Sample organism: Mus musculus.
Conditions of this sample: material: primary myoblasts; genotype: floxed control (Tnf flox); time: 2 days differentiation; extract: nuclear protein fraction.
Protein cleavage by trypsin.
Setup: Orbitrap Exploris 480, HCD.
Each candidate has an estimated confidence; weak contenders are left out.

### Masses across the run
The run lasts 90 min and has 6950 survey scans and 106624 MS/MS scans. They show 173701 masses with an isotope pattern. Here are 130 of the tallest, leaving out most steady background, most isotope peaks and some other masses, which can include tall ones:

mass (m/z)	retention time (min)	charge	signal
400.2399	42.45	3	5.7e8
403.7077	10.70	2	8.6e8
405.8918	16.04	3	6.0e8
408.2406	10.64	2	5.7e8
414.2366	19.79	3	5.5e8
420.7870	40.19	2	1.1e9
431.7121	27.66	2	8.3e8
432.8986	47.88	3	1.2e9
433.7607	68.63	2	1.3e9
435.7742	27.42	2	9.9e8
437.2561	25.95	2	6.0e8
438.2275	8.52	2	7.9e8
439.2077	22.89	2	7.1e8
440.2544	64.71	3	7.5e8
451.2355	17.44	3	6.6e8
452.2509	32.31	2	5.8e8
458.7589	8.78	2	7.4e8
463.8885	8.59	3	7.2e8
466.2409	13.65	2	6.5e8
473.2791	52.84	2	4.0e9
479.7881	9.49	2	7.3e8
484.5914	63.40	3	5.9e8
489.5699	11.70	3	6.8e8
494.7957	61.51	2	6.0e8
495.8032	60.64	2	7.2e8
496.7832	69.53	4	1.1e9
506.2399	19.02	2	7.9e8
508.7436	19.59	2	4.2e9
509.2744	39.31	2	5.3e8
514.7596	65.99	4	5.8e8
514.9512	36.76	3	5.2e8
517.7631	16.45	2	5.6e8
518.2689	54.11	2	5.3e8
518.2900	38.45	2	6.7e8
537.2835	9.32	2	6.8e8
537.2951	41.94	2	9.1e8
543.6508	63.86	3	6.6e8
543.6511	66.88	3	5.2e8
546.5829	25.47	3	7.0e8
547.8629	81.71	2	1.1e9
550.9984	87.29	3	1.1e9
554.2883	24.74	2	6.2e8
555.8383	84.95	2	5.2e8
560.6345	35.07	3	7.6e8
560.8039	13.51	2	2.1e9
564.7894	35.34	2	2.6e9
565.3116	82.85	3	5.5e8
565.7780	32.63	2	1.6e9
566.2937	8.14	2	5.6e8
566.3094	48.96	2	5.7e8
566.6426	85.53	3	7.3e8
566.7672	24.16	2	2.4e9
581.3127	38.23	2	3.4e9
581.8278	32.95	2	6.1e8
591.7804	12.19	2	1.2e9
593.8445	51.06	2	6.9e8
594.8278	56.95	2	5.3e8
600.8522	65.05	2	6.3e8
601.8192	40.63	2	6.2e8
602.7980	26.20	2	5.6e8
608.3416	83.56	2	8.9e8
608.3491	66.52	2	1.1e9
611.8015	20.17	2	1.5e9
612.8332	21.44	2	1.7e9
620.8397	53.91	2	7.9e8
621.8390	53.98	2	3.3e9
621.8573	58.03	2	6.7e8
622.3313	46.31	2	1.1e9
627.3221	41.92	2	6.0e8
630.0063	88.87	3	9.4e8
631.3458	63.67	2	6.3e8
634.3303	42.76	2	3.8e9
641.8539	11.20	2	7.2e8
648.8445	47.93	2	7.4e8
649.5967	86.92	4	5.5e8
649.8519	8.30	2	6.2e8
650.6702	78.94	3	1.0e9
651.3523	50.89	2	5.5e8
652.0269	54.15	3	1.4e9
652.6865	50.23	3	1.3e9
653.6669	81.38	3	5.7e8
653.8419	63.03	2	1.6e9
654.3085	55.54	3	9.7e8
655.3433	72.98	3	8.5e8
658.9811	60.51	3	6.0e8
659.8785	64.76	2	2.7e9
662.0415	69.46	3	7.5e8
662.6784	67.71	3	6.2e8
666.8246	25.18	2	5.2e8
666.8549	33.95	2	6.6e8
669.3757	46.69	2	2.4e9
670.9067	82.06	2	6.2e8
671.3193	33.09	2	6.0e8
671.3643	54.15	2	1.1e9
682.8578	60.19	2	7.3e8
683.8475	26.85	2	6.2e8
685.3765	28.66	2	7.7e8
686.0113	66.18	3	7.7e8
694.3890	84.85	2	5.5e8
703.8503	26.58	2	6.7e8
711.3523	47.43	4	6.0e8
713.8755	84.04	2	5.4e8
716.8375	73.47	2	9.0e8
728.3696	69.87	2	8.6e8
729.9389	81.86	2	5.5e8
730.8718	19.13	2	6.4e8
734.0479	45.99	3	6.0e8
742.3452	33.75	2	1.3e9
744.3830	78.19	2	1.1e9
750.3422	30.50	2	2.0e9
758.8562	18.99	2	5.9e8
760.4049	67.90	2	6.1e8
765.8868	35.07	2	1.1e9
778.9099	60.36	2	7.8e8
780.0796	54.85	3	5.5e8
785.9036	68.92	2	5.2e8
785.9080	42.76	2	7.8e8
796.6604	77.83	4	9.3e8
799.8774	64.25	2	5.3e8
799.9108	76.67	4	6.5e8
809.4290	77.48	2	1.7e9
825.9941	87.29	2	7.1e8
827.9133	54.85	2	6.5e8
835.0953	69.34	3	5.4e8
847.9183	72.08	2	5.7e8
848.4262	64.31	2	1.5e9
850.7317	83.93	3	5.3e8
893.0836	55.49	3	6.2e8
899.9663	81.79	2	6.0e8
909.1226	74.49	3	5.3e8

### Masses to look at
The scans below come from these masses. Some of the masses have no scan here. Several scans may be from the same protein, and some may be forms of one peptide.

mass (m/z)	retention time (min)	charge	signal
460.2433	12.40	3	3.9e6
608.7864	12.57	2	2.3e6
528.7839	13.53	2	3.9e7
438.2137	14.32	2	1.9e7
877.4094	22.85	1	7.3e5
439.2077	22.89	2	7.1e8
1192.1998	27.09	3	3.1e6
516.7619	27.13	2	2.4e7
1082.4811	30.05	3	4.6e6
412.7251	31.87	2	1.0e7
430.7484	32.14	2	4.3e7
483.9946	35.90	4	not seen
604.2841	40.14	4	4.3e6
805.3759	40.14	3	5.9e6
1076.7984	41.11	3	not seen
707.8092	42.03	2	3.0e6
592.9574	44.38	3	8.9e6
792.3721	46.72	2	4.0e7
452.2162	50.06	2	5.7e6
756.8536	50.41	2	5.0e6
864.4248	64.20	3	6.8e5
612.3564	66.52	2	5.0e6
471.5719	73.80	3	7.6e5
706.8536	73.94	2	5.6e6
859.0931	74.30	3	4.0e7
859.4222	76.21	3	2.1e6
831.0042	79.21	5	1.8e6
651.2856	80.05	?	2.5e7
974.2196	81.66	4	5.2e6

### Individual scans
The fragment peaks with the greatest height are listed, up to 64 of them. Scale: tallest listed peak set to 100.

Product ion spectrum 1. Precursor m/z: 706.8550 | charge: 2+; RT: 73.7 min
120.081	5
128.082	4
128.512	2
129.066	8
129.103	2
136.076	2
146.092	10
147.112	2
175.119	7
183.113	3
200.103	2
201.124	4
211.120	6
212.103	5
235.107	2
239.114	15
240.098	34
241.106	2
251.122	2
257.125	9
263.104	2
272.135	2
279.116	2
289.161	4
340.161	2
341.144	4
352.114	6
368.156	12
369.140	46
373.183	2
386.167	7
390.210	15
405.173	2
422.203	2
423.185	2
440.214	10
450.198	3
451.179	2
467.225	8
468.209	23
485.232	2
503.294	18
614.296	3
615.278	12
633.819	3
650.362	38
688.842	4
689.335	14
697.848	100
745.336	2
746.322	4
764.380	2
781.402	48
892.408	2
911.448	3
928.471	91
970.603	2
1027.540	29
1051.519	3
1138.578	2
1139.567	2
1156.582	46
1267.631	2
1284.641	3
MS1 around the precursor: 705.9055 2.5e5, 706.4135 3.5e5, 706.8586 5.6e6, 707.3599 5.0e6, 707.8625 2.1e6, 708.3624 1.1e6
Top candidate: QQEVFMFLTNR
Estimated confidence: confident, 99%
Protein: Procollagen-lysine,2-oxoglutarate 5-dioxygenase 1 (Plod1, Q9R0E2)
Assigned peaks: 120.081: Imm-F; 175.119: y1; 239.114: b2-H2O; 240.098: b2-NH3; 251.122: FM-CO internal; 257.125: b2; 272.135: y2-NH3; 279.116: FM internal; 289.161: y2; 368.156: b3-H2O; 369.140: b3-NH3; 373.183: y3-NH3; 386.167: b3; 390.210: y3; 467.225: b4-H2O; 468.209: b4-NH3; 485.232: b4; 503.294: y4; 614.296: b5-H2O; 615.278: b5-NH3; 633.819: y10-H2O 2+; 650.362: y5; 697.848: precursor-H2O 2+; 745.336: b6-H2O; 746.322: b6-NH3; 764.380: y6-NH3; 781.402: y6; 892.408: b7-H2O; 911.448: y7-NH3; 928.471: y7; 1027.540: y8; 1138.578: y9-H2O; 1156.582: y9; 1284.641: y10

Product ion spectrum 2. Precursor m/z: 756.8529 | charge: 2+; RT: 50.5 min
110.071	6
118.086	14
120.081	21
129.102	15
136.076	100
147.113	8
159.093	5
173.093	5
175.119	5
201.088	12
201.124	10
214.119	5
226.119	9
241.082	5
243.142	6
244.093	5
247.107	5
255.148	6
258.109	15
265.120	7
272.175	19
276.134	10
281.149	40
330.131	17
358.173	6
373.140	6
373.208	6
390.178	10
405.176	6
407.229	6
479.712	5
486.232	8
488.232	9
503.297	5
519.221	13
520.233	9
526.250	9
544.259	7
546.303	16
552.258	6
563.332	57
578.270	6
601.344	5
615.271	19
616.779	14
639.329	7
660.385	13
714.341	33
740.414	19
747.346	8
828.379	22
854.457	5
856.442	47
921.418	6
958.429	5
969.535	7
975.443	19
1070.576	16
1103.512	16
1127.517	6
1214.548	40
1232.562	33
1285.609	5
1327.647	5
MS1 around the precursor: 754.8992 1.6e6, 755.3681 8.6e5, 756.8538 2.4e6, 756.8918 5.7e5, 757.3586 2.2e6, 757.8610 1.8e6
Top candidate: NKDQEVNFQEYV
Estimated confidence: confident, 99%
Protein: Protein S100-A6 (S100a6, P14069)
Assigned peaks: 118.086: y1; 120.081: Imm-F; 136.076: Imm-Y; 214.119: VN internal; 226.119: b2-NH3; 243.142: b2; 244.093: DQ internal; 258.109: QE internal; 276.134: FQ internal; 281.149: y2; 358.173: b3; 390.178: NFQ internal; 405.176: FQE internal; 479.712: b8-NH3 2+; 486.232: b4; 488.232: b8 2+; 519.221: NFQE internal; 520.233: y4-H2O; 552.258: b9 2+; 615.271: b5; 616.779: b10 2+; 714.341: b6; 828.379: b7; 958.429: b8-NH3; 975.443: b8; 1103.512: b9; 1214.548: b10-H2O; 1232.562: b10

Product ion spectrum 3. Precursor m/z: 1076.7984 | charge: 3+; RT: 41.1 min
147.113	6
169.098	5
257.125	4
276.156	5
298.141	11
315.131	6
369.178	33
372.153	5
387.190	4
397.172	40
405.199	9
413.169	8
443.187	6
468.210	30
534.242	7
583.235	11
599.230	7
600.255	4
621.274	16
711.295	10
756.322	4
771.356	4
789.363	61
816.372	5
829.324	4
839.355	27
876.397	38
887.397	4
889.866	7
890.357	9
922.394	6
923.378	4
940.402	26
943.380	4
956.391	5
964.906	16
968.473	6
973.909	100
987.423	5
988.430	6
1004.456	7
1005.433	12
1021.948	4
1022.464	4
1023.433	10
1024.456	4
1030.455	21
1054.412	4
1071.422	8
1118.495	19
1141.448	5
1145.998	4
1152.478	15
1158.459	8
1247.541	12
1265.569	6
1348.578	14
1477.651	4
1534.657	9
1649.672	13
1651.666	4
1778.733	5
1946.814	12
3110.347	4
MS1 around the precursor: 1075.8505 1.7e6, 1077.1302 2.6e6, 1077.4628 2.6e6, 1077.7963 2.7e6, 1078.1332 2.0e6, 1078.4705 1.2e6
Top candidate: (pyro)-QADVADQQTTELPAENGETENQSPASEEEK
Estimated confidence: probable, 90%
Protein: Non-histone chromosomal protein HMG-14 (Hmgn1, P18608)
Assigned peaks: 147.113: y1; 169.098: PA internal; 257.125: QQ internal; 276.156: y2; 298.141: PAE internal; 315.131: ADQ internal; 369.178: a4; 372.153: DQQ internal; 387.190: y3-H2O; 397.172: b4; 405.199: y3; 443.187: ADQQ internal; 468.210: b5; 534.242: y4; 583.235: b6; 621.274: y5; 711.295: b7; 771.356: y7-H2O; 789.363: y7; 839.355: b8; 876.397: y8; 922.394: b9-H2O; 923.378: b9-NH3; 940.402: b9; 964.906: y18-NH3 2+; 987.423: y9-NH3; 988.430: y9-NH3 iso1; 1004.456: y9; 1023.433: b10-H2O; 1118.495: y10; 1152.478: b11-H2O; 1247.541: y11; 1265.569: b12-H2O; 1348.578: y12; 1534.657: y14

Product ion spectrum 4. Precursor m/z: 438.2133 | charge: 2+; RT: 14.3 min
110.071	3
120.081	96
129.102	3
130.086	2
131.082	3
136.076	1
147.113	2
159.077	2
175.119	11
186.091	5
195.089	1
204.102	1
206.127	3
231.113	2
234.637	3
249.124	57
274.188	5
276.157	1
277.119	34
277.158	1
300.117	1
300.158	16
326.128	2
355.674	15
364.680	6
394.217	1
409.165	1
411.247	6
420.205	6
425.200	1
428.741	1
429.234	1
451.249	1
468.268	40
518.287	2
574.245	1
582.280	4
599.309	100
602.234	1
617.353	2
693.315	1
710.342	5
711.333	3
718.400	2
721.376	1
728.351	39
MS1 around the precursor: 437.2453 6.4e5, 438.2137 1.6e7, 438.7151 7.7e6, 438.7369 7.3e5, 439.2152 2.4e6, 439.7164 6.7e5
Top candidate: FEMGHVR
Estimated confidence: confident, 99%
Protein: Procollagen-lysine,2-oxoglutarate 5-dioxygenase 1 (Plod1, Q9R0E2)
Assigned peaks: 110.071: Imm-H; 120.081: Imm-F; 175.119: y1; 195.089: GH internal; 234.637: y4 2+; 249.124: a2; 274.188: y2; 277.119: b2; 300.158: y5 2+; 326.128: MGH internal; 355.674: y6-H2O 2+; 364.680: y6 2+; 394.217: y3-NH3; 411.247: y3; 425.200: MGHV internal; 468.268: y4; 574.245: a5; 582.280: y5-NH3; 599.309: y5; 602.234: b5; 710.342: y6-H2O; 728.351: y6

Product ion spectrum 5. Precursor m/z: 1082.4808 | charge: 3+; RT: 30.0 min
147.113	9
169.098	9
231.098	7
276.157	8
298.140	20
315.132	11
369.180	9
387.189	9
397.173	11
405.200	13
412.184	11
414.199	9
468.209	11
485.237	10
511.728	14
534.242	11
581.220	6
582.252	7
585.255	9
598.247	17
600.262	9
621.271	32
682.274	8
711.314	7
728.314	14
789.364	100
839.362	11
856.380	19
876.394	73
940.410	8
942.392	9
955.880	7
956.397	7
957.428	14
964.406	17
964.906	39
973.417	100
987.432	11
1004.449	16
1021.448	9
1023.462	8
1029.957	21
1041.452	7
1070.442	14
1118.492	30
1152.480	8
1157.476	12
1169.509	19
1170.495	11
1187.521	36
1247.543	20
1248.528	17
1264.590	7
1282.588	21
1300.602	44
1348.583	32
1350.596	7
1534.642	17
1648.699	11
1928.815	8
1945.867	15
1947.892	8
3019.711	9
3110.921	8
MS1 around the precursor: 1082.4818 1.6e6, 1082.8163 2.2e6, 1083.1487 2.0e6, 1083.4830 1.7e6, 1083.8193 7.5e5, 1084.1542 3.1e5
Against scan 3, the neutral mass is about 17.05 Da heavier. Recurring here: scan 3's y5, y7, y8, y9, y10, y11, y12 and y14. Shifted by that mass: scan 3's b9 to 957.428.
Top candidate: QADVADQQTTELPAENGETENQSPASEEEK
Estimated confidence: confident, 99%
Protein: Non-histone chromosomal protein HMG-14 (Hmgn1, P18608)
Assigned peaks: 147.113: y1; 169.098: PA internal; 231.098: TE internal; 276.157: y2; 298.140: PAE internal; 315.132: b3; 387.189: y3-H2O; 397.173: b4-NH3; 405.200: y3; 412.184: PAEN internal; 414.199: b4; 468.209: b5-NH3; 485.237: b5; 534.242: y4; 582.252: b6-H2O; 598.247: PAENGE internal; 600.262: b6; 621.271: y5; 728.314: b7; 789.364: y7; 839.362: b8-NH3; 856.380: b8; 876.394: y8; 940.410: b9-NH3; 957.428: b9; 964.406: y18-H2O 2+; 964.906: y18-NH3 2+; 973.417: y18 2+; 987.432: y9-NH3; 1004.449: y9; 1021.448: y19-NH3 2+; 1029.957: y19 2+; 1041.452: b10-NH3; 1118.492: y10; 1169.509: b11-H2O; 1170.495: b11-NH3; 1187.521: b11; 1247.543: y11; 1282.588: b12-H2O; 1300.602: b12; 1348.583: y12; 1534.642: y14; 1648.699: y15; 1928.815: y18-NH3

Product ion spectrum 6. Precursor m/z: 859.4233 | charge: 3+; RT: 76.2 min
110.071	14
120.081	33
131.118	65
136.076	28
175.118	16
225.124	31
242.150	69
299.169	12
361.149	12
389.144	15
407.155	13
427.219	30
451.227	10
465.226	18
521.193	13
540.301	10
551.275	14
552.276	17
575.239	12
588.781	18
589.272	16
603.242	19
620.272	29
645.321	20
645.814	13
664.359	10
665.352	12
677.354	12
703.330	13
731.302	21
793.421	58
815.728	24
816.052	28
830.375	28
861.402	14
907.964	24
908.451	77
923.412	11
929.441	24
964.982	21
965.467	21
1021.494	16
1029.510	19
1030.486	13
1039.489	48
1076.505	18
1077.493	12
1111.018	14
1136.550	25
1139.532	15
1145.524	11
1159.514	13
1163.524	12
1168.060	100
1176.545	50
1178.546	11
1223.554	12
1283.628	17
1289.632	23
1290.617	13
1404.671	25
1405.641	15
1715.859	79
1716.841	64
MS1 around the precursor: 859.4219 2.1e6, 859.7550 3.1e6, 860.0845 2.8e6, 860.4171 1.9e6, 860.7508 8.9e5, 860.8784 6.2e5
Top candidate: IQGGYENVPTIDIHMN(deam)QITFER
Estimated confidence: confident, 99%
Protein: Procollagen-lysine,2-oxoglutarate 5-dioxygenase 1 (Plod1, Q9R0E2)
Assigned peaks: 110.071: Imm-H; 120.081: Imm-F; 136.076: Imm-Y; 175.118: y1; 225.124: b2-NH3; 242.150: b2; 299.169: b3; 389.144: YEN-H2O internal; 407.155: YEN internal; 427.219: PTID internal; 451.227: y3; 540.301: PTIDI internal; 552.276: y4; 588.781: y9 2+; 645.321: y10 2+; 665.352: y5; 793.421: y6; 861.402: b8; 907.964: y15 2+; 908.451: y7; 964.982: y16 2+; 1021.494: y8-H2O; 1029.510: y17 2+; 1039.489: y8; 1111.018: y18 2+; 1139.532: y19 2+; 1159.514: y9-NH3; 1168.060: y20 2+; 1176.545: y9; 1223.554: y21-NH3 2+; 1289.632: y10; 1404.671: y11; 1715.859: y14

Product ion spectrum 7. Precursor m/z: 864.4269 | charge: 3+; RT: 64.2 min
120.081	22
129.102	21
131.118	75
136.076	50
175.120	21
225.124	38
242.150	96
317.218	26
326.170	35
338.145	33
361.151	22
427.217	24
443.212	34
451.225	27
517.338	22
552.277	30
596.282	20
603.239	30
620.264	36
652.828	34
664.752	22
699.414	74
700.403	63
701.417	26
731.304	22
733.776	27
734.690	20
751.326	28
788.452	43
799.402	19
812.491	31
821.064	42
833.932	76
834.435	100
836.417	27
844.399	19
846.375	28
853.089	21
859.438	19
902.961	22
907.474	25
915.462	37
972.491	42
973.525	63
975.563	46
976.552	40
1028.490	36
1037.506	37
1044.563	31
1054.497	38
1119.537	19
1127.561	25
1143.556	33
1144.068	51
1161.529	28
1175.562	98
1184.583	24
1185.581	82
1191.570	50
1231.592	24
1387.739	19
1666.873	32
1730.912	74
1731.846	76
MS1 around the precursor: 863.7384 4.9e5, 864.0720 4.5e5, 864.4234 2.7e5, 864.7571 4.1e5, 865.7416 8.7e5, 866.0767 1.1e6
Against scan 6, the neutral mass is about 15.01 Da heavier. Recurring here: that scan's b2, y1, y3 and y4. Moved by the same mass, divided by the ion's charge: scan 6's y8 to 1054.497, y9 to 1191.570, y9 2+ to 596.282, y10 2+ to 652.828, y15 2+ to 915.462.
Top candidate: IQGGYENVPTIDIHM(ox)NQITFER
Estimated confidence: probable, 90%
Protein: Procollagen-lysine,2-oxoglutarate 5-dioxygenase 1 (Plod1, Q9R0E2)
Assigned peaks: 120.081: Imm-F; 136.076: Imm-Y; 175.120: y1; 225.124: b2-NH3; 242.150: b2; 427.217: PTID internal; 451.225: y3; 552.277: y4; 596.282: y9 2+; 652.828: y10 2+; 844.399: b8-NH3; 907.474: y7; 915.462: y15 2+; 972.491: y16 2+; 1028.490: y17-NH3 2+; 1054.497: y8; 1127.561: y9-CH4SO; 1143.556: y20-CH4SO 2+; 1144.068: y20-CH4SO 2+ iso1; 1175.562: y20 2+; 1191.570: y9

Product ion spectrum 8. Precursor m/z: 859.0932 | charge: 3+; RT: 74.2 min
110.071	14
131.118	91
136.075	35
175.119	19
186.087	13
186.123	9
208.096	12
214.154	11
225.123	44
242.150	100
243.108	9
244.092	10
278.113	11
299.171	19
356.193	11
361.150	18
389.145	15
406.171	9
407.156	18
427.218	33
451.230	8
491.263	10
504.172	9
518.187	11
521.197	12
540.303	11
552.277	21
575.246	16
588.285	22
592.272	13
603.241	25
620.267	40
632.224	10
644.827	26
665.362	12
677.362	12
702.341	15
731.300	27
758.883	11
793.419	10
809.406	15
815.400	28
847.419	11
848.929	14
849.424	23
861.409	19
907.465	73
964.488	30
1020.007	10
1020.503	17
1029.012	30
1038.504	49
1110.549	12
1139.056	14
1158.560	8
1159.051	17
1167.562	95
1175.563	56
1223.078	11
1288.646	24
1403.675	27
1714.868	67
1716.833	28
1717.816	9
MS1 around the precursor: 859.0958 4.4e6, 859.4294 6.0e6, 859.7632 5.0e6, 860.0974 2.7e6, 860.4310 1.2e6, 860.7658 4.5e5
Against scan 6, this peptide measures about 0.99 Da lighter. Recurring here: that scan's b2, b3, b8, y1, y3, y4, y5 and y6. Moved by the same mass, divided by the ion's charge: scan 6's y7 to 907.465, y8 to 1038.504, y9 to 1175.563, y9 2+ to 588.285, y10 to 1288.646.
Top candidate: IQGGYENVPTIDIHMNQITFER
Estimated confidence: confident, 99%
Protein: Procollagen-lysine,2-oxoglutarate 5-dioxygenase 1 (Plod1, Q9R0E2)
Assigned peaks: 110.071: Imm-H; 136.075: Imm-Y; 175.119: y1; 186.087: QG internal; 214.154: a2; 225.123: b2-NH3; 242.150: b2; 243.108: NQ internal; 244.092: EN internal; 278.113: GGY internal; 299.171: b3; 356.193: b4; 389.145: YEN-H2O internal; 406.171: QGGY internal; 407.156: YEN internal; 427.218: PTID internal; 451.230: y3; 540.303: PTIDI internal; 552.277: y4; 588.285: y9 2+; 644.827: y10 2+; 665.362: y5; 677.362: PTIDIH internal; 702.341: y11 2+; 758.883: y12 2+; 793.419: y6; 809.406: y13 2+; 848.929: y14-H2O 2+; 849.424: y14-NH3 2+; 861.409: b8; 907.465: y7; 964.488: y16 2+; 1020.007: y17-H2O 2+; 1020.503: y17-H2O 2+ iso1; 1029.012: y17 2+; 1038.504: y8; 1110.549: y18 2+; 1139.056: y19 2+; 1158.560: y20-H2O 2+; 1159.051: y20-NH3 2+; 1167.562: y20 2+; 1175.563: y9; 1223.078: y21-NH3 2+; 1288.646: y10; 1403.675: y11; 1714.868: y14

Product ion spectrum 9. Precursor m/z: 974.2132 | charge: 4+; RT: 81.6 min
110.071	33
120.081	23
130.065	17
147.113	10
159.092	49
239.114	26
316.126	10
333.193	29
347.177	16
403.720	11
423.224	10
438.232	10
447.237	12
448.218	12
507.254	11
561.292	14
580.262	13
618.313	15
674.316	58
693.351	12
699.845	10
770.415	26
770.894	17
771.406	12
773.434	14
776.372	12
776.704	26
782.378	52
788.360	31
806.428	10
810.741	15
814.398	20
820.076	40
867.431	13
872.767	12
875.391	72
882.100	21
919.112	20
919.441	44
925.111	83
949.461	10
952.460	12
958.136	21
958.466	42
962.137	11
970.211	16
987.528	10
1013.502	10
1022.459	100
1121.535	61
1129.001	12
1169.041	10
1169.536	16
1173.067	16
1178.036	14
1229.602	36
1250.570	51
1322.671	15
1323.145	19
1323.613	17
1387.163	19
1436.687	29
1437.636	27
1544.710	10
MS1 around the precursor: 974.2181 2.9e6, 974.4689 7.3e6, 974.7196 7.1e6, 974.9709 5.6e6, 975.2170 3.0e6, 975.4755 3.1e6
Top candidate: HTFGHLLSLDNYQTTHLHNDLWEVFSNPEDWK
Estimated confidence: confident, 99%
Protein: Procollagen-lysine,2-oxoglutarate 5-dioxygenase 1 (Plod1, Q9R0E2)
Assigned peaks: 110.071: Imm-H; 120.081: Imm-F; 147.113: y1; 159.092: Imm-W; 239.114: b2; 333.193: y2; 347.177: b6 2+; 403.720: b7 2+; 438.232: b8-H2O 2+; 447.237: b8 2+; 448.218: y3; 561.292: b10 2+; 580.262: b5; 618.313: b11 2+; 674.316: y5; 693.351: b6; 699.845: b12 2+; 782.378: b20 3+; 788.360: y6; 806.428: b7; 814.398: b14 2+; 820.076: b21 3+; 875.391: y7; 882.100: b22 3+; 925.111: b23 3+; 958.136: b24 3+; 958.466: b24 3+ iso1; 1022.459: y8; 1121.535: y9; 1173.067: b20 2+; 1229.602: b21 2+; 1250.570: y10; 1387.163: b23 2+; 1436.687: b24 2+; 1544.710: y25 2+

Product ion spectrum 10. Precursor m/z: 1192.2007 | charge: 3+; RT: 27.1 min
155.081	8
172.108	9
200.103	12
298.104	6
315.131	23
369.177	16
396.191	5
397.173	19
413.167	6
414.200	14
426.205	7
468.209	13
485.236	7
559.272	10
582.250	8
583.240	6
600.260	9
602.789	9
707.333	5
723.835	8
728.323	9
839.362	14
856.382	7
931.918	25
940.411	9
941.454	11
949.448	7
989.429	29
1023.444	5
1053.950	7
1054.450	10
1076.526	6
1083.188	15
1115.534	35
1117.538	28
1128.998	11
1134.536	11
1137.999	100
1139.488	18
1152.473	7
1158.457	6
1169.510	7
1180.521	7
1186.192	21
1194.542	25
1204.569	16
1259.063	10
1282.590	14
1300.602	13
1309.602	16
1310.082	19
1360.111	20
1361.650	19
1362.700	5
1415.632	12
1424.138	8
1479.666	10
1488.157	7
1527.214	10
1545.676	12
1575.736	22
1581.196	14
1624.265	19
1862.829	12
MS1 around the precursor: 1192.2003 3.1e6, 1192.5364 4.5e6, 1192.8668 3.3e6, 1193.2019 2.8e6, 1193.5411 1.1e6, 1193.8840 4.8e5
Against scan 5, the neutral mass is about 329.16 Da heavier. The peaks in common include scan 5's b3, b4, b5, b6, b7, b8 and b12. Moved by the same mass, divided by the ion's charge: scan 5's y18 2+ to 1137.999 (y21 2+ here), y19 2+ to 1194.542 (y22 2+ here).
Top candidate: QADVADQQTTELPAEN(deam)GETENQSPASEEEKEAK
Estimated confidence: confident, 99%
Protein: Non-histone chromosomal protein HMG-14 (Hmgn1, P18608)
Assigned peaks: 172.108: a2; 200.103: b2; 298.104: b3-NH3; 315.131: b3; 396.191: b4-H2O; 397.173: b4-NH3; 413.167: PAEN(deam) internal; 414.200: b4; 468.209: b5-NH3; 485.236: b5; 559.272: y10 2+; 582.250: b6-H2O; 583.240: b6-NH3; 600.260: b6; 602.789: y11 2+; 723.835: y13 2+; 728.323: b7; 839.362: b8-NH3; 856.382: b8; 931.918: y17 2+; 940.411: b9-NH3; 949.448: y8; 989.429: y18 2+; 1053.950: y19 2+; 1054.450: y19 2+ iso1; 1117.538: y10; 1128.998: y21-H2O 2+; 1137.999: y21 2+; 1169.510: b11-H2O; 1186.192: precursor-H2O 3+; 1194.542: y22 2+; 1204.569: y11; 1259.063: y23 2+; 1282.590: b12-H2O; 1300.602: b12; 1360.111: y25 2+; 1415.632: y26-NH3 2+; 1424.138: y26 2+; 1479.666: y27-NH3 2+; 1488.157: y27 2+; 1545.676: y28 2+; 1581.196: y29 2+; 1862.829: y17

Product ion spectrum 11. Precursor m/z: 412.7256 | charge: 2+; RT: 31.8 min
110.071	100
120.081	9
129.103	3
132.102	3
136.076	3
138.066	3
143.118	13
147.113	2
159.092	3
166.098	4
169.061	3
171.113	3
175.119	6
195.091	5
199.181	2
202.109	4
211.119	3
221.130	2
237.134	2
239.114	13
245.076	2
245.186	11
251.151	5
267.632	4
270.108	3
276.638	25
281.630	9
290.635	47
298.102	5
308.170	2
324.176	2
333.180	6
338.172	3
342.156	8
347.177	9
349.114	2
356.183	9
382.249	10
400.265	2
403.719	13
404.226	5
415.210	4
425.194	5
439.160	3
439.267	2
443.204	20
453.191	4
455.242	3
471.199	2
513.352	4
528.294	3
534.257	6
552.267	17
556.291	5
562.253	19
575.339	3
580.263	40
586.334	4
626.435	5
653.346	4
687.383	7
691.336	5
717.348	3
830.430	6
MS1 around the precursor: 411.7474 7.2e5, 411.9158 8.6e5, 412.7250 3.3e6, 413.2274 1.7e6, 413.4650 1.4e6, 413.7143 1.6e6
Relative to scan 9, the neutral mass is about 3069.39 Da lighter. Recurring here: that scan's b2, b5 and b6 2+.
Top candidate: HTFGHLL
Estimated confidence: confident, 99%
Protein: Procollagen-lysine,2-oxoglutarate 5-dioxygenase 1 (Plod1, Q9R0E2)
Assigned peaks: 110.071: Imm-H; 120.081: Imm-F; 132.102: y1; 211.119: a2; 239.114: b2; 245.186: y2; 251.151: HL internal; 281.630: b5-H2O 2+; 290.635: b5 2+; 308.170: GHL internal; 338.172: b6-H2O 2+; 342.156: FGH internal; 347.177: b6 2+; 382.249: y3; 403.719: precursor-H2O 2+; 415.210: a4; 425.194: b4-H2O; 439.267: y4; 443.204: b4; 455.242: FGHL internal; 552.267: a5; 562.253: b5-H2O; 580.263: b5; 586.334: y5; 687.383: y6

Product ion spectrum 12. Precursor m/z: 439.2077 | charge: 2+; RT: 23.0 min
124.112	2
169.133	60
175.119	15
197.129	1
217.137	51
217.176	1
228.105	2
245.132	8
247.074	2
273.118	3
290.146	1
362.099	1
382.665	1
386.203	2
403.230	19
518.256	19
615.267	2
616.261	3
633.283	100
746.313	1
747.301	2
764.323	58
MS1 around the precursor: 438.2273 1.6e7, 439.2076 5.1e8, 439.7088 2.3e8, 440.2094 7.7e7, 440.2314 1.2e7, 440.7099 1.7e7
Top candidate: LMDDLDR
Estimated confidence: confident, 99%
Protein: Protein S100-A6 (S100a6, P14069)
Assigned peaks: 175.119: y1; 217.137: a2; 245.132: b2; 247.074: MD internal; 273.118: y2-NH3; 290.146: y2; 362.099: MDD internal; 382.665: y6 2+; 386.203: y3-NH3; 403.230: y3; 518.256: y4; 615.267: y5-H2O; 616.261: y5-NH3; 633.283: y5; 746.313: y6-H2O; 747.301: y6-NH3; 764.323: y6

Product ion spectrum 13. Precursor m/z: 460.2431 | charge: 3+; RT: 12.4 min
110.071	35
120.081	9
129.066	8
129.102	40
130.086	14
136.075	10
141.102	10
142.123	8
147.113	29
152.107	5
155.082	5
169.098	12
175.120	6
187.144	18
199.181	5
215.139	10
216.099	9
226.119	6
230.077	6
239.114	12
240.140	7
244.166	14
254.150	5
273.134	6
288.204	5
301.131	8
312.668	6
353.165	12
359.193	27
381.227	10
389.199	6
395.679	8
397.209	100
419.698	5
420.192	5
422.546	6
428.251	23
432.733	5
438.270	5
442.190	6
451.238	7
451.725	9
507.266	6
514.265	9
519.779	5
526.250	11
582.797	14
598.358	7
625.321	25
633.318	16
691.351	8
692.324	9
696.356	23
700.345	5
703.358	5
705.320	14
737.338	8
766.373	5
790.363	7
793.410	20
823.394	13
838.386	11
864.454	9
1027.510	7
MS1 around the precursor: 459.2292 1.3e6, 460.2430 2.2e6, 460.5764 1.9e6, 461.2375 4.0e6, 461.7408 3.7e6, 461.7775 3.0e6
Top candidate: LTHYHEGLPT(-h2o)TK
Estimated confidence: possible, 45%
Other candidates: LTHYHEGLPTT(-h2o)K [possible, 45%]
Protein: Procollagen-lysine,2-oxoglutarate 5-dioxygenase 1 (Plod1, Q9R0E2)
Assigned peaks for the leading candidate: 110.071: Imm-H; 129.102: y1-H2O; 130.086: y1-NH3; 136.075: Imm-Y; 147.113: y1; 187.144: a2; 215.139: b2; 397.209: EGLP internal; 419.698: b7 2+; 422.546: y11 3+; 428.251: y4; 432.733: y8 2+; 514.265: y9 2+; 582.797: y10 2+; 598.358: y6; 633.318: y11 2+; 838.386: b7; 864.454: y8

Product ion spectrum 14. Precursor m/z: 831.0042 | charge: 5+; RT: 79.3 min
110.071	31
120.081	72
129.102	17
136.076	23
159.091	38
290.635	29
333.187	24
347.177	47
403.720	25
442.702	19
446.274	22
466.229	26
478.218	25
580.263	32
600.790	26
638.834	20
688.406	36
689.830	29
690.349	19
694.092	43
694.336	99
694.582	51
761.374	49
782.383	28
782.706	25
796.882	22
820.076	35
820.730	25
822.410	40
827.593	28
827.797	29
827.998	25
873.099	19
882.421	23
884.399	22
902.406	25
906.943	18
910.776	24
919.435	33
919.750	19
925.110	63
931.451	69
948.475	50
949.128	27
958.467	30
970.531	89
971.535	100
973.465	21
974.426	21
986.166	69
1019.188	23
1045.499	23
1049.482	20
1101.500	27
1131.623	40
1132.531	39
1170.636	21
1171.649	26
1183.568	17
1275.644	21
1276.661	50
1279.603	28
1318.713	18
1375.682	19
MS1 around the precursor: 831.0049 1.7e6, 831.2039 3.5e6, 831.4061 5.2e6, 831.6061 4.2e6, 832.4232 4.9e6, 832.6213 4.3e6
Against scan 9, the neutral mass is about 257.16 Da heavier. Recurring here: that scan's b5, b6 2+, b7 2+, b20 3+, b21 3+ and b23 3+. Moved by the same mass: that scan's y6 to 1045.499 (y8 here), y7 to 1132.531 (y9 here), y8 to 1279.603 (y10 here).
Top candidate: HTFGHLLSLDNYQTTHLHNDLWEVFSNPEDWKEK
Estimated confidence: probable, 90%
Protein: Procollagen-lysine,2-oxoglutarate 5-dioxygenase 1 (Plod1, Q9R0E2)
Assigned peaks: 110.071: Imm-H; 120.081: Imm-F; 129.102: y1-H2O; 136.076: Imm-Y; 159.091: Imm-W; 290.635: b5 2+; 347.177: b6 2+; 403.720: b7 2+; 466.229: y7 2+; 580.263: b5; 689.830: y11 2+; 782.383: b20 3+; 820.076: b21 3+; 827.593: precursor-NH3 5+; 827.797: precursor-NH3 5+ iso1; 827.998: precursor-NH3 5+ iso2; 925.110: b23 3+; 931.451: y7; 1045.499: y8; 1132.531: y9; 1279.603: y10
Probably mixed in: GAGTDEGC(cam)LIEILASR, charge 2, m/z 831.41; its peaks: 333.187: y3; 446.274: y4; 974.426: b10; 1131.623: y10

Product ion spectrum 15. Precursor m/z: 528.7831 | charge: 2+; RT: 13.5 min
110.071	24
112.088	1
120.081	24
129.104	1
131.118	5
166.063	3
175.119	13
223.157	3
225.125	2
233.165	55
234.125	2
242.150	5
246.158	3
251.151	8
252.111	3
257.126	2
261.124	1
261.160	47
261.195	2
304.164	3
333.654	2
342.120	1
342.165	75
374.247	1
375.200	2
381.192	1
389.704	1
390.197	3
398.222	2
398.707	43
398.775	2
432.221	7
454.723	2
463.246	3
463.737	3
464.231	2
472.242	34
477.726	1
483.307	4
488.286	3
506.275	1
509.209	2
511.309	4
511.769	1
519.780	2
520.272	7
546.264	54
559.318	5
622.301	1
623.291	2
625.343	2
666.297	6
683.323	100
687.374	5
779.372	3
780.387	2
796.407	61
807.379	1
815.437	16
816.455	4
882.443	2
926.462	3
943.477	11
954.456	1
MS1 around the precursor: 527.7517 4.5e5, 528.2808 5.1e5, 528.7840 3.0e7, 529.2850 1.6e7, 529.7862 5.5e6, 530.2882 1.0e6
Top candidate: LFIHNQER
Estimated confidence: confident, 99%
Protein: Procollagen-lysine,2-oxoglutarate 5-dioxygenase 1 (Plod1, Q9R0E2)
Assigned peaks: 110.071: Imm-H; 112.088: Imm-R-NH3; 120.081: Imm-F; 175.119: y1; 223.157: IH-CO internal; 233.165: a2; 251.151: IH internal; 252.111: HN internal; 261.160: b2; 304.164: y2; 333.654: y5-NH3 2+; 342.165: y5 2+; 374.247: b3; 389.704: y6-H2O 2+; 390.197: y6-NH3 2+; 398.222: FIH internal; 398.707: y6 2+; 432.221: y3; 472.242: y7 2+; 483.307: a4; 509.209: HNQE internal; 511.309: b4; 519.780: precursor-H2O 2+; 520.272: precursor-NH3 2+; 546.264: y4; 625.343: b5; 666.297: y5-NH3; 683.323: y5; 796.407: y6; 882.443: b7; 943.477: y7

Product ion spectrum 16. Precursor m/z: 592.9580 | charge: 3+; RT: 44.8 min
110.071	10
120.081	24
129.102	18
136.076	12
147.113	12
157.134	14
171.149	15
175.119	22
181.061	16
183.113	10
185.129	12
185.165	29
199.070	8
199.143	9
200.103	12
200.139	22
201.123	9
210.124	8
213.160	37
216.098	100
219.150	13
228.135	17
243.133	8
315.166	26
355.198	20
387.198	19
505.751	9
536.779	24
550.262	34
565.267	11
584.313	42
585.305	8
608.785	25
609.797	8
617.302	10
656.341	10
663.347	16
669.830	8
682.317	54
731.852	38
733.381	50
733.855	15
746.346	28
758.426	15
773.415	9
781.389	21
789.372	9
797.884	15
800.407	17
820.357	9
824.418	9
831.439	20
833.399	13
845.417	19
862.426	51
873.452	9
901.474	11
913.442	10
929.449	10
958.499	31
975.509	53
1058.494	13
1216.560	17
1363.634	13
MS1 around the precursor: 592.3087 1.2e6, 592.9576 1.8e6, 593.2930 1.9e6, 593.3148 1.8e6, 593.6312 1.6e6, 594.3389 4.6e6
Top candidate: SQVVFSAEEHIYPDR
Estimated confidence: confident, 99%
Protein: Procollagen-lysine,2-oxoglutarate 5-dioxygenase 1 (Plod1, Q9R0E2)
Assigned peaks: 110.071: Imm-H; 120.081: Imm-F; 136.076: Imm-Y; 171.149: VV-CO internal; 175.119: y1; 199.070: b2-NH3; 199.143: VV internal; 200.139: QV-CO internal; 216.098: b2; 228.135: QV internal; 315.166: b3; 387.198: y3; 550.262: y4; 565.267: y9 2+; 608.785: y10 2+; 663.347: y5; 682.317: y11 2+; 731.852: y12 2+; 781.389: y13 2+; 800.407: y6; 845.417: y14 2+; 929.449: y7; 1058.494: y8; 1216.560: y10; 1363.634: y11

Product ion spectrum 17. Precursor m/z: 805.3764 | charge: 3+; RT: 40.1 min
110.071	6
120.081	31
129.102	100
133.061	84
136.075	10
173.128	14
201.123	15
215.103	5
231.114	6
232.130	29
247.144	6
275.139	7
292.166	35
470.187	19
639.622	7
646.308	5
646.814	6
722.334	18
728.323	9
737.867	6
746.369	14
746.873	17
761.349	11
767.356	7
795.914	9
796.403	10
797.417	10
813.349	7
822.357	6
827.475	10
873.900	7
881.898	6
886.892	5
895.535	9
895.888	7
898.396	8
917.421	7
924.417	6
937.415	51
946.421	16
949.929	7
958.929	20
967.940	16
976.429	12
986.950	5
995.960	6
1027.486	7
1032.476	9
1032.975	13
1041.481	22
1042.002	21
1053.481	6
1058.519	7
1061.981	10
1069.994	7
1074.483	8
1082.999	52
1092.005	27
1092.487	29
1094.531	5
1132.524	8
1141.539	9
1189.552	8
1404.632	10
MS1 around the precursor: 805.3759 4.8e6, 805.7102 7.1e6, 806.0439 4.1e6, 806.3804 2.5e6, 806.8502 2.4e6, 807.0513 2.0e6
Top candidate: YKPDEQPSLMPHHDASTFTVN
Estimated confidence: confident, 99%
Protein: Procollagen-lysine,2-oxoglutarate 5-dioxygenase 1 (Plod1, Q9R0E2)
Assigned peaks: 110.071: Imm-H; 120.081: Imm-F; 133.061: y1; 136.075: Imm-Y; 173.128: SL-CO internal; 201.123: SL internal; 215.103: y2-NH3; 232.130: y2; 275.139: b2-NH3; 292.166: b2; 470.187: PDEQ internal; 722.334: y7-NH3; 761.349: b6; 873.900: b15 2+; 917.421: b16 2+; 958.929: b17-H2O 2+; 967.940: b17 2+; 1032.476: b18-H2O 2+; 1032.975: b18-NH3 2+; 1041.481: b18 2+; 1053.481: y19-NH3 2+; 1058.519: b9; 1061.981: y19 2+; 1082.999: b19-H2O 2+; 1092.005: b19 2+; 1132.524: b20-H2O 2+; 1141.539: b20 2+; 1189.552: b10

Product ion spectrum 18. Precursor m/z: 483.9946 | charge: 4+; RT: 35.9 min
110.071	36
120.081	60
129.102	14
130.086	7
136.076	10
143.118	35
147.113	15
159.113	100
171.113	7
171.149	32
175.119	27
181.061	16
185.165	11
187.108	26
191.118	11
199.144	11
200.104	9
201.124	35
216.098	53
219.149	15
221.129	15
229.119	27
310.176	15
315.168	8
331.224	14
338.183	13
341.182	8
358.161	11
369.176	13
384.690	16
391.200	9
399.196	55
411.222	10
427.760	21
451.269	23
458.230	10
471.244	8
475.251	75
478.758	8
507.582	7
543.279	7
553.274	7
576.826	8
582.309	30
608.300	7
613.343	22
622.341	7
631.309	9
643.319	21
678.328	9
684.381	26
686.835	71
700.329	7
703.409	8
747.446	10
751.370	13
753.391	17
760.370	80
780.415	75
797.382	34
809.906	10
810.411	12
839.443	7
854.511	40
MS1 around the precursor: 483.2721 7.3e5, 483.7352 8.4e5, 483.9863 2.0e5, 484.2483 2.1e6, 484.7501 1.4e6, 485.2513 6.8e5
Relative to scan 16, the neutral mass is about 156.10 Da heavier. The peaks in common include that scan's b2, b3 and y1. Shifted by that mass, divided by the ion's charge: that scan's y9 2+ to 643.319 (y10 2+ here), y10 2+ to 686.835 (y11 2+ here), y11 2+ to 760.370 (y12 2+ here), y12 2+ to 809.906 (y13 2+ here).
Top candidate: SQVVFSAEEHIYPDRR
Estimated confidence: confident, 99%
Protein: Procollagen-lysine,2-oxoglutarate 5-dioxygenase 1 (Plod1, Q9R0E2)
Assigned peaks: 110.071: Imm-H; 120.081: Imm-F; 136.076: Imm-Y; 175.119: y1; 216.098: b2; 315.168: b3; 331.224: y2; 458.230: y11 3+; 478.758: y7 2+; 543.279: y8 2+; 631.309: b6-NH3; 643.319: y10 2+; 678.328: y11-NH3 2+; 686.835: y11 2+; 751.370: y12-H2O 2+; 760.370: y12 2+; 809.906: y13 2+; 810.411: y13 2+ iso1

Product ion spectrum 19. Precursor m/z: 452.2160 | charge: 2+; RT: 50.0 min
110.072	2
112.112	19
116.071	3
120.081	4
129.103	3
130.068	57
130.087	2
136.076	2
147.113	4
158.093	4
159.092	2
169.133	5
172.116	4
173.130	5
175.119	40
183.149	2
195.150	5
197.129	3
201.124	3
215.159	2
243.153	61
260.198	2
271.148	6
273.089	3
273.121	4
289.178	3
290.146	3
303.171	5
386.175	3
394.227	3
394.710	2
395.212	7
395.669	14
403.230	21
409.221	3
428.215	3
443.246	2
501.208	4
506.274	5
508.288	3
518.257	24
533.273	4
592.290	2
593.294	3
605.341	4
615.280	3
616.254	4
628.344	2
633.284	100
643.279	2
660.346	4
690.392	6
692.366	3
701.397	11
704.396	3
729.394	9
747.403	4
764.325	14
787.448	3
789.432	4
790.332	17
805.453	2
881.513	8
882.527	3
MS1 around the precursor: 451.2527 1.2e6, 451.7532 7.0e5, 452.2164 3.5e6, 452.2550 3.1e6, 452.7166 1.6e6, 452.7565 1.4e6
Relative to scan 12, the neutral mass is about 26.02 Da heavier. Shared peaks include that scan's y1, y2, y3, y4, y5 and y6. Shifted by that mass: scan 12's b2 to 271.148.
Top candidate: (+26)-LMDDLDR
Estimated confidence: probable, 85%
Protein: Protein S100-A6 (S100a6, P14069)
Assigned peaks: 112.112: a1; 158.093: y1-NH3; 175.119: y1; 243.153: a2; 271.148: b2; 273.121: y2-NH3; 290.146: y2; 386.175: b3; 403.230: y3; 518.257: y4; 615.280: y5-H2O; 616.254: y5-NH3; 633.284: y5; 764.325: y6

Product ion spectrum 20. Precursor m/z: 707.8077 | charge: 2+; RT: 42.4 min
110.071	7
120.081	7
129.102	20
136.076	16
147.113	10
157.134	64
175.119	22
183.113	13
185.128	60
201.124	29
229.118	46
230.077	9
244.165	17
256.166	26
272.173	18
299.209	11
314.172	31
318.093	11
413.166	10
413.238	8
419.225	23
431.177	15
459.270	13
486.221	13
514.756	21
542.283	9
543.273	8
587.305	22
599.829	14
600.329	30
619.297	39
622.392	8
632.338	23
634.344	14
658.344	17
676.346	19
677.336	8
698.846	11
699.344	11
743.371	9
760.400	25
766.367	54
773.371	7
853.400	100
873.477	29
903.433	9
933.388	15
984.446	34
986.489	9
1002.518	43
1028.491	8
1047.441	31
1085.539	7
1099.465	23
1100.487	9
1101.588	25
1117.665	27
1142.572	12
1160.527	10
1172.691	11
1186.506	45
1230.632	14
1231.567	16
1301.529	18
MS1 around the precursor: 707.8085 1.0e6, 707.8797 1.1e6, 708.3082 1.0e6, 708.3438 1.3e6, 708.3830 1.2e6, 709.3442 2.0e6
Top candidate: LDSDMSFC(cam)ANVR
Estimated confidence: confident, 99%
Protein: Procollagen-lysine,2-oxoglutarate 5-dioxygenase 1 (Plod1, Q9R0E2)
Assigned peaks: 120.081: Imm-F; 175.119: y1; 201.124: a2; 229.118: b2; 318.093: DSD internal; 413.166: b4-H2O; 431.177: b4; 459.270: y4; 619.297: y5; 766.367: y6; 853.400: y7; 984.446: y8; 1099.465: y9; 1186.506: y10; 1301.529: y11
Probably mixed in: ALEVELQNVGQSK, charge 2, m/z 707.88; its peaks: 147.113: y1; 185.128: b2; 314.172: b3; 413.238: b4; 419.225: y4; 542.283: b5; 632.338: y6; 760.400: y7; 873.477: y8; 1002.518: y9; 1101.588: y10; 1230.632: y11

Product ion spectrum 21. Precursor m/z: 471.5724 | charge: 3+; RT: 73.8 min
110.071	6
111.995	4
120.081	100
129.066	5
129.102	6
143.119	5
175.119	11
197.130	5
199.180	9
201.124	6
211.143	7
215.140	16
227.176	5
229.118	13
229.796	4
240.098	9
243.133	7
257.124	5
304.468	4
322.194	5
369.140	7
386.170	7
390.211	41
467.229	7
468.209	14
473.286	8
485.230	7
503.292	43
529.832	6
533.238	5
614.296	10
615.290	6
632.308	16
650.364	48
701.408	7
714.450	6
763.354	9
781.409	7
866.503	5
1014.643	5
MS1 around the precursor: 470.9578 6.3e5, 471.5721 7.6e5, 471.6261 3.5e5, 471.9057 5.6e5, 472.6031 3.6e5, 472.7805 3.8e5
Same neutral mass as scan 1, in a different charge state and at about the same time. The peaks in common include scan 1's b2, b3, b4, y1, y3, y4, y5 and y6.
Top candidate: QQEVFMFLTNR
Estimated confidence: confident, 99%
Protein: Procollagen-lysine,2-oxoglutarate 5-dioxygenase 1 (Plod1, Q9R0E2)
Assigned peaks: 120.081: Imm-F; 175.119: y1; 197.130: LT-H2O internal; 201.124: EV-CO internal; 215.140: LT internal; 229.118: EV internal; 240.098: b2-NH3; 257.124: b2; 369.140: b3-NH3; 386.170: b3; 390.211: y3; 467.229: b4-H2O; 468.209: b4-NH3; 485.230: b4; 503.292: y4; 614.296: b5-H2O; 632.308: b5; 650.364: y5; 763.354: b6; 781.409: y6

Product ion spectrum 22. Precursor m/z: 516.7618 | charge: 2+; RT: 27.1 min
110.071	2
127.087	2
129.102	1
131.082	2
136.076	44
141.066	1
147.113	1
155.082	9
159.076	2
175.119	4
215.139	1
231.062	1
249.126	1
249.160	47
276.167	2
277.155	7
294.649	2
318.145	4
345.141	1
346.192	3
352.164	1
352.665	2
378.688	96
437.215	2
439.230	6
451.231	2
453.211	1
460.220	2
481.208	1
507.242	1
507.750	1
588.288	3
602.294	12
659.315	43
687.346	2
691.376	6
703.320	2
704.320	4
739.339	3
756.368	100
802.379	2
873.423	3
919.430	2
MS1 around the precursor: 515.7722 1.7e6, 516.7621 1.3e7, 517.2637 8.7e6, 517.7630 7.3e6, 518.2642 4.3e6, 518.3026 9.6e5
Top candidate: LYPGYYTR
Estimated confidence: confident, 99%
Protein: Procollagen-lysine,2-oxoglutarate 5-dioxygenase 1 (Plod1, Q9R0E2)
Assigned peaks: 127.087: PG-CO internal; 136.076: Imm-Y; 155.082: PG internal; 175.119: y1; 249.160: a2; 276.167: y2; 277.155: b2; 318.145: YPG internal; 378.688: y6 2+; 439.230: y3; 460.220: y7 2+; 481.208: YPGY internal; 602.294: y4; 659.315: y5; 739.339: b6-H2O; 756.368: y6; 919.430: y7

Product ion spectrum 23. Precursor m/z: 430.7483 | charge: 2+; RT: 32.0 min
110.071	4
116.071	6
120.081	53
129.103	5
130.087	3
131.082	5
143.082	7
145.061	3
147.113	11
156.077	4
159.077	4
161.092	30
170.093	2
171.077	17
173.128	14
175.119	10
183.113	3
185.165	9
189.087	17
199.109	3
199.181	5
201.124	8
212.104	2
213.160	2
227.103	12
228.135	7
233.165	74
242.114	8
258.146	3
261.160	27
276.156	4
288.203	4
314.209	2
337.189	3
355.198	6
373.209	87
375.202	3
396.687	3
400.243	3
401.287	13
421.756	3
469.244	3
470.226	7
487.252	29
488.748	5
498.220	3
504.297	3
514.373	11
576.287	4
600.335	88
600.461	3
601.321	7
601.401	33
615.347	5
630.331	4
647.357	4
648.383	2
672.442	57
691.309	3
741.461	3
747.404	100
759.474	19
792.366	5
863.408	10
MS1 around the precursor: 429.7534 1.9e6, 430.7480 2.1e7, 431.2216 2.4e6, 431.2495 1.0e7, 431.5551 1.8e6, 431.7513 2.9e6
Top candidate: IFLNPEK
Estimated confidence: confident, 99%
Protein: Procollagen-lysine,2-oxoglutarate 5-dioxygenase 1 (Plod1, Q9R0E2)
Assigned peaks: 120.081: Imm-F; 129.103: y1-H2O; 130.087: y1-NH3; 147.113: y1; 199.109: PE-CO internal; 212.104: NP internal; 227.103: PE internal; 228.135: LN internal; 233.165: a2; 258.146: y2-H2O; 261.160: b2; 276.156: y2; 355.198: y3-H2O; 373.209: y3; 375.202: FLN internal; 469.244: y4-H2O; 470.226: y4-NH3; 487.252: y4; 600.335: y5; 747.404: y6
Probably mixed in: TSASIILR, charge 2, m/z 430.76; its peaks: 175.119: y1; 189.087: b2; 288.203: y2; 401.287: y3; 514.373: y4; 601.401: y5; 672.442: y6; 759.474: y7

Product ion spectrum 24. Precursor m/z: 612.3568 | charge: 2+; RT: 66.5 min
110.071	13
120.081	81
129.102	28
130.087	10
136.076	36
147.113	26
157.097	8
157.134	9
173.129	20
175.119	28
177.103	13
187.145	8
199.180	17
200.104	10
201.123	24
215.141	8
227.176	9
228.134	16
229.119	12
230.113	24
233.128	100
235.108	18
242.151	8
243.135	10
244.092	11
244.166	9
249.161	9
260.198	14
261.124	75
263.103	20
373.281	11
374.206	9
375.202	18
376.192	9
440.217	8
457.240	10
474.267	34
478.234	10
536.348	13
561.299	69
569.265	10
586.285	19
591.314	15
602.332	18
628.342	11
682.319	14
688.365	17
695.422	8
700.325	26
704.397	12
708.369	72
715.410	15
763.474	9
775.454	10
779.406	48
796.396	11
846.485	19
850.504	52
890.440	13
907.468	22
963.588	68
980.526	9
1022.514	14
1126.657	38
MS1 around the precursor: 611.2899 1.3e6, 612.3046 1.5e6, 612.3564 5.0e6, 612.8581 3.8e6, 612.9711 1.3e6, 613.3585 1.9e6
Top candidate: PYISNIYLIK
Estimated confidence: confident, 99%
Protein: Procollagen-lysine,2-oxoglutarate 5-dioxygenase 1 (Plod1, Q9R0E2)
Assigned peaks: 129.102: y1-H2O; 130.087: y1-NH3; 136.076: Imm-Y; 147.113: y1; 233.128: a2; 260.198: y2; 261.124: b2; 373.281: y3; 374.206: b3; 478.234: YISN internal; 536.348: y4; 688.365: b6; 763.474: y6; 850.504: y7; 963.588: y8; 1126.657: y9

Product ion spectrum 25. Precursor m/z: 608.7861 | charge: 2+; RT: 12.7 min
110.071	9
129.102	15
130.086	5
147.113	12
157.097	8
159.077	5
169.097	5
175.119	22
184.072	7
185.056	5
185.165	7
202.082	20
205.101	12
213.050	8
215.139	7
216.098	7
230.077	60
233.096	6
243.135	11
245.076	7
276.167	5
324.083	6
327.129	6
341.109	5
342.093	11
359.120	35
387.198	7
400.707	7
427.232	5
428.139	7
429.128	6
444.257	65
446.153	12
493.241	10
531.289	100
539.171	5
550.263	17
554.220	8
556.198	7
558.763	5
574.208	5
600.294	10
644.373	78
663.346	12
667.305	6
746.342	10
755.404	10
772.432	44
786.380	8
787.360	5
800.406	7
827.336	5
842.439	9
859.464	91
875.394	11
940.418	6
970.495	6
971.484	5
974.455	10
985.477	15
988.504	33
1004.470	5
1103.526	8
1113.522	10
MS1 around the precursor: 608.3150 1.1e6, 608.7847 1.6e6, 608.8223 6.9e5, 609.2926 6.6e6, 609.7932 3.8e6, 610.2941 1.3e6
Against scan 16, this peptide measures about 560.29 Da lighter. Shared peaks include that scan's y1, y3, y4, y5 and y6.
Top candidate: SAEEHIYPDR
Estimated confidence: probable, 85%
Protein: Procollagen-lysine,2-oxoglutarate 5-dioxygenase 1 (Plod1, Q9R0E2)
Assigned peaks: 110.071: Imm-H; 159.077: b2; 175.119: y1; 387.198: y3; 400.707: y6 2+; 550.263: y4; 554.220: b5; 663.346: y5; 667.305: b6; 800.406: y6

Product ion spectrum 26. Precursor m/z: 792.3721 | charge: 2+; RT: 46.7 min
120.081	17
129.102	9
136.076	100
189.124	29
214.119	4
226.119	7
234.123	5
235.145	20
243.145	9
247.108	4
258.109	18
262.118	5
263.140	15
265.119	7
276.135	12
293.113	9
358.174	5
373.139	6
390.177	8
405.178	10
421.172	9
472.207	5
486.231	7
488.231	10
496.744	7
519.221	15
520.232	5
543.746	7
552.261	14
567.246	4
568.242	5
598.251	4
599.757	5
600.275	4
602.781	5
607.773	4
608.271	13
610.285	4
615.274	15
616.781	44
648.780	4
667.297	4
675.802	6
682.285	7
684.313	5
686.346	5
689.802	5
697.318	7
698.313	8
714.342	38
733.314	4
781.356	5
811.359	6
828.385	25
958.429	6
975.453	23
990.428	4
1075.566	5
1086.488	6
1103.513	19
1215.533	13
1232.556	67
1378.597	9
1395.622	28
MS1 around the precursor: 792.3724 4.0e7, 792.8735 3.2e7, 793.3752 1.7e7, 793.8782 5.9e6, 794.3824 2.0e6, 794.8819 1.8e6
Compared with scan 2, this peptide measures about 71.04 Da heavier. Recurring here: that scan's b6, b7, b8, b8 2+, b9, b9 2+, b10 and b10 2+. Moved by the same mass: scan 2's y1 to 189.124 (y2 here).
Top candidate: NKDQEVNFQEYVA
Estimated confidence: confident, 99%
Protein: Protein S100-A6 (S100a6, P14069)
Assigned peaks: 120.081: Imm-F; 136.076: Imm-Y; 189.124: y2; 214.119: VN internal; 226.119: b2-NH3; 234.123: NF-CO internal; 235.145: YV-CO internal; 243.145: b2; 258.109: QE internal; 262.118: NF internal; 263.140: YV internal; 265.119: EY-CO internal; 276.135: FQ internal; 293.113: EY internal; 358.174: b3; 373.139: DQE internal; 390.177: NFQ internal; 405.178: FQE internal; 421.172: QEY internal; 472.207: DQEV internal; 486.231: b4; 488.231: b8 2+; 519.221: NFQE internal; 543.746: b9-NH3 2+; 552.261: b9 2+; 568.242: FQEY internal; 598.251: b5-NH3; 607.773: b10-H2O 2+; 608.271: b10-NH3 2+; 615.274: b5; 616.781: b10 2+; 686.346: a6; 689.802: b11-NH3 2+; 697.318: b6-NH3; 698.313: b11 2+; 714.342: b6; 811.359: b7-NH3; 828.385: b7; 958.429: b8-NH3; 975.453: b8; 1086.488: b9-NH3; 1103.513: b9; 1215.533: b10-NH3; 1232.556: b10; 1378.597: b11-NH3; 1395.622: b11

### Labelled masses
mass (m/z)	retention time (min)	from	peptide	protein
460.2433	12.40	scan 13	LTHYHEGLPT(-h2o)TK (site uncertain)	Plod1
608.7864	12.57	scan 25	SAEEHIYPDR	Plod1
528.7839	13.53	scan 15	LFIHNQER	Plod1
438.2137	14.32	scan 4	FEMGHVR	Plod1
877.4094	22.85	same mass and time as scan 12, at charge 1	LMDDLDR	S100a6
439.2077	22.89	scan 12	LMDDLDR	S100a6
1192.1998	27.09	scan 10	QADVADQQTTELPAEN(deam)GETENQSPASEEEKEAK	Hmgn1
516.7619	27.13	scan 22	LYPGYYTR	Plod1
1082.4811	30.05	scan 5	QADVADQQTTELPAENGETENQSPASEEEK	Hmgn1
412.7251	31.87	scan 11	HTFGHLL	Plod1
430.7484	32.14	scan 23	IFLNPEK	Plod1
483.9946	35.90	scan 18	SQVVFSAEEHIYPDRR	Plod1
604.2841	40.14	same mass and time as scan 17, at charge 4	YKPDEQPSLMPHHDASTFTVN	Plod1
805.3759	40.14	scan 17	YKPDEQPSLMPHHDASTFTVN	Plod1
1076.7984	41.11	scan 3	(pyro)-QADVADQQTTELPAENGETENQSPASEEEK	Hmgn1
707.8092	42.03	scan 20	LDSDMSFC(cam)ANVR	Plod1
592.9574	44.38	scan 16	SQVVFSAEEHIYPDR	Plod1
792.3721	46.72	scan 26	NKDQEVNFQEYVA	S100a6
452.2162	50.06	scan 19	(+26)-LMDDLDR	S100a6
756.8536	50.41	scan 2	NKDQEVNFQEYV	S100a6
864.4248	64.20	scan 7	IQGGYENVPTIDIHM(ox)NQITFER	Plod1
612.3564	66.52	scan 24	PYISNIYLIK	Plod1
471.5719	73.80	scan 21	QQEVFMFLTNR	Plod1
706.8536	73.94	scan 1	QQEVFMFLTNR	Plod1
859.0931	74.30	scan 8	IQGGYENVPTIDIHMNQITFER	Plod1
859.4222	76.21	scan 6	IQGGYENVPTIDIHMN(deam)QITFER	Plod1
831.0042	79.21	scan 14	HTFGHLLSLDNYQTTHLHNDLWEVFSNPEDWKEK	Plod1
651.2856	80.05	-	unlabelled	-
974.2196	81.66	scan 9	HTFGHLLSLDNYQTTHLHNDLWEVFSNPEDWK	Plod1

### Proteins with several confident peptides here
- Scans 1, 4, 6, 7, 8, 9, 11, 13, 14, 15, 16, 17, 18, 20, 21, 22, 23, 24 and 25: 16 peptides of Procollagen-lysine,2-oxoglutarate 5-dioxygenase 1 (Plod1, Q9R0E2). These scans cover residues 123-138, 187-193, 222-228, 321-328, 450-459, 478-534, 590-611, 628-635, 646-666 and 705-716 of its 728 residues.
- Scans 2, 12, 19 and 26: 3 peptides of Protein S100-A6 (S100a6, P14069). These scans cover residues 56-75 of its 89 residues.
- Scans 3, 5 and 10: 2 peptides of Non-histone chromosomal protein HMG-14 (Hmgn1, P18608). These scans cover residues 62-94 of its 96 residues.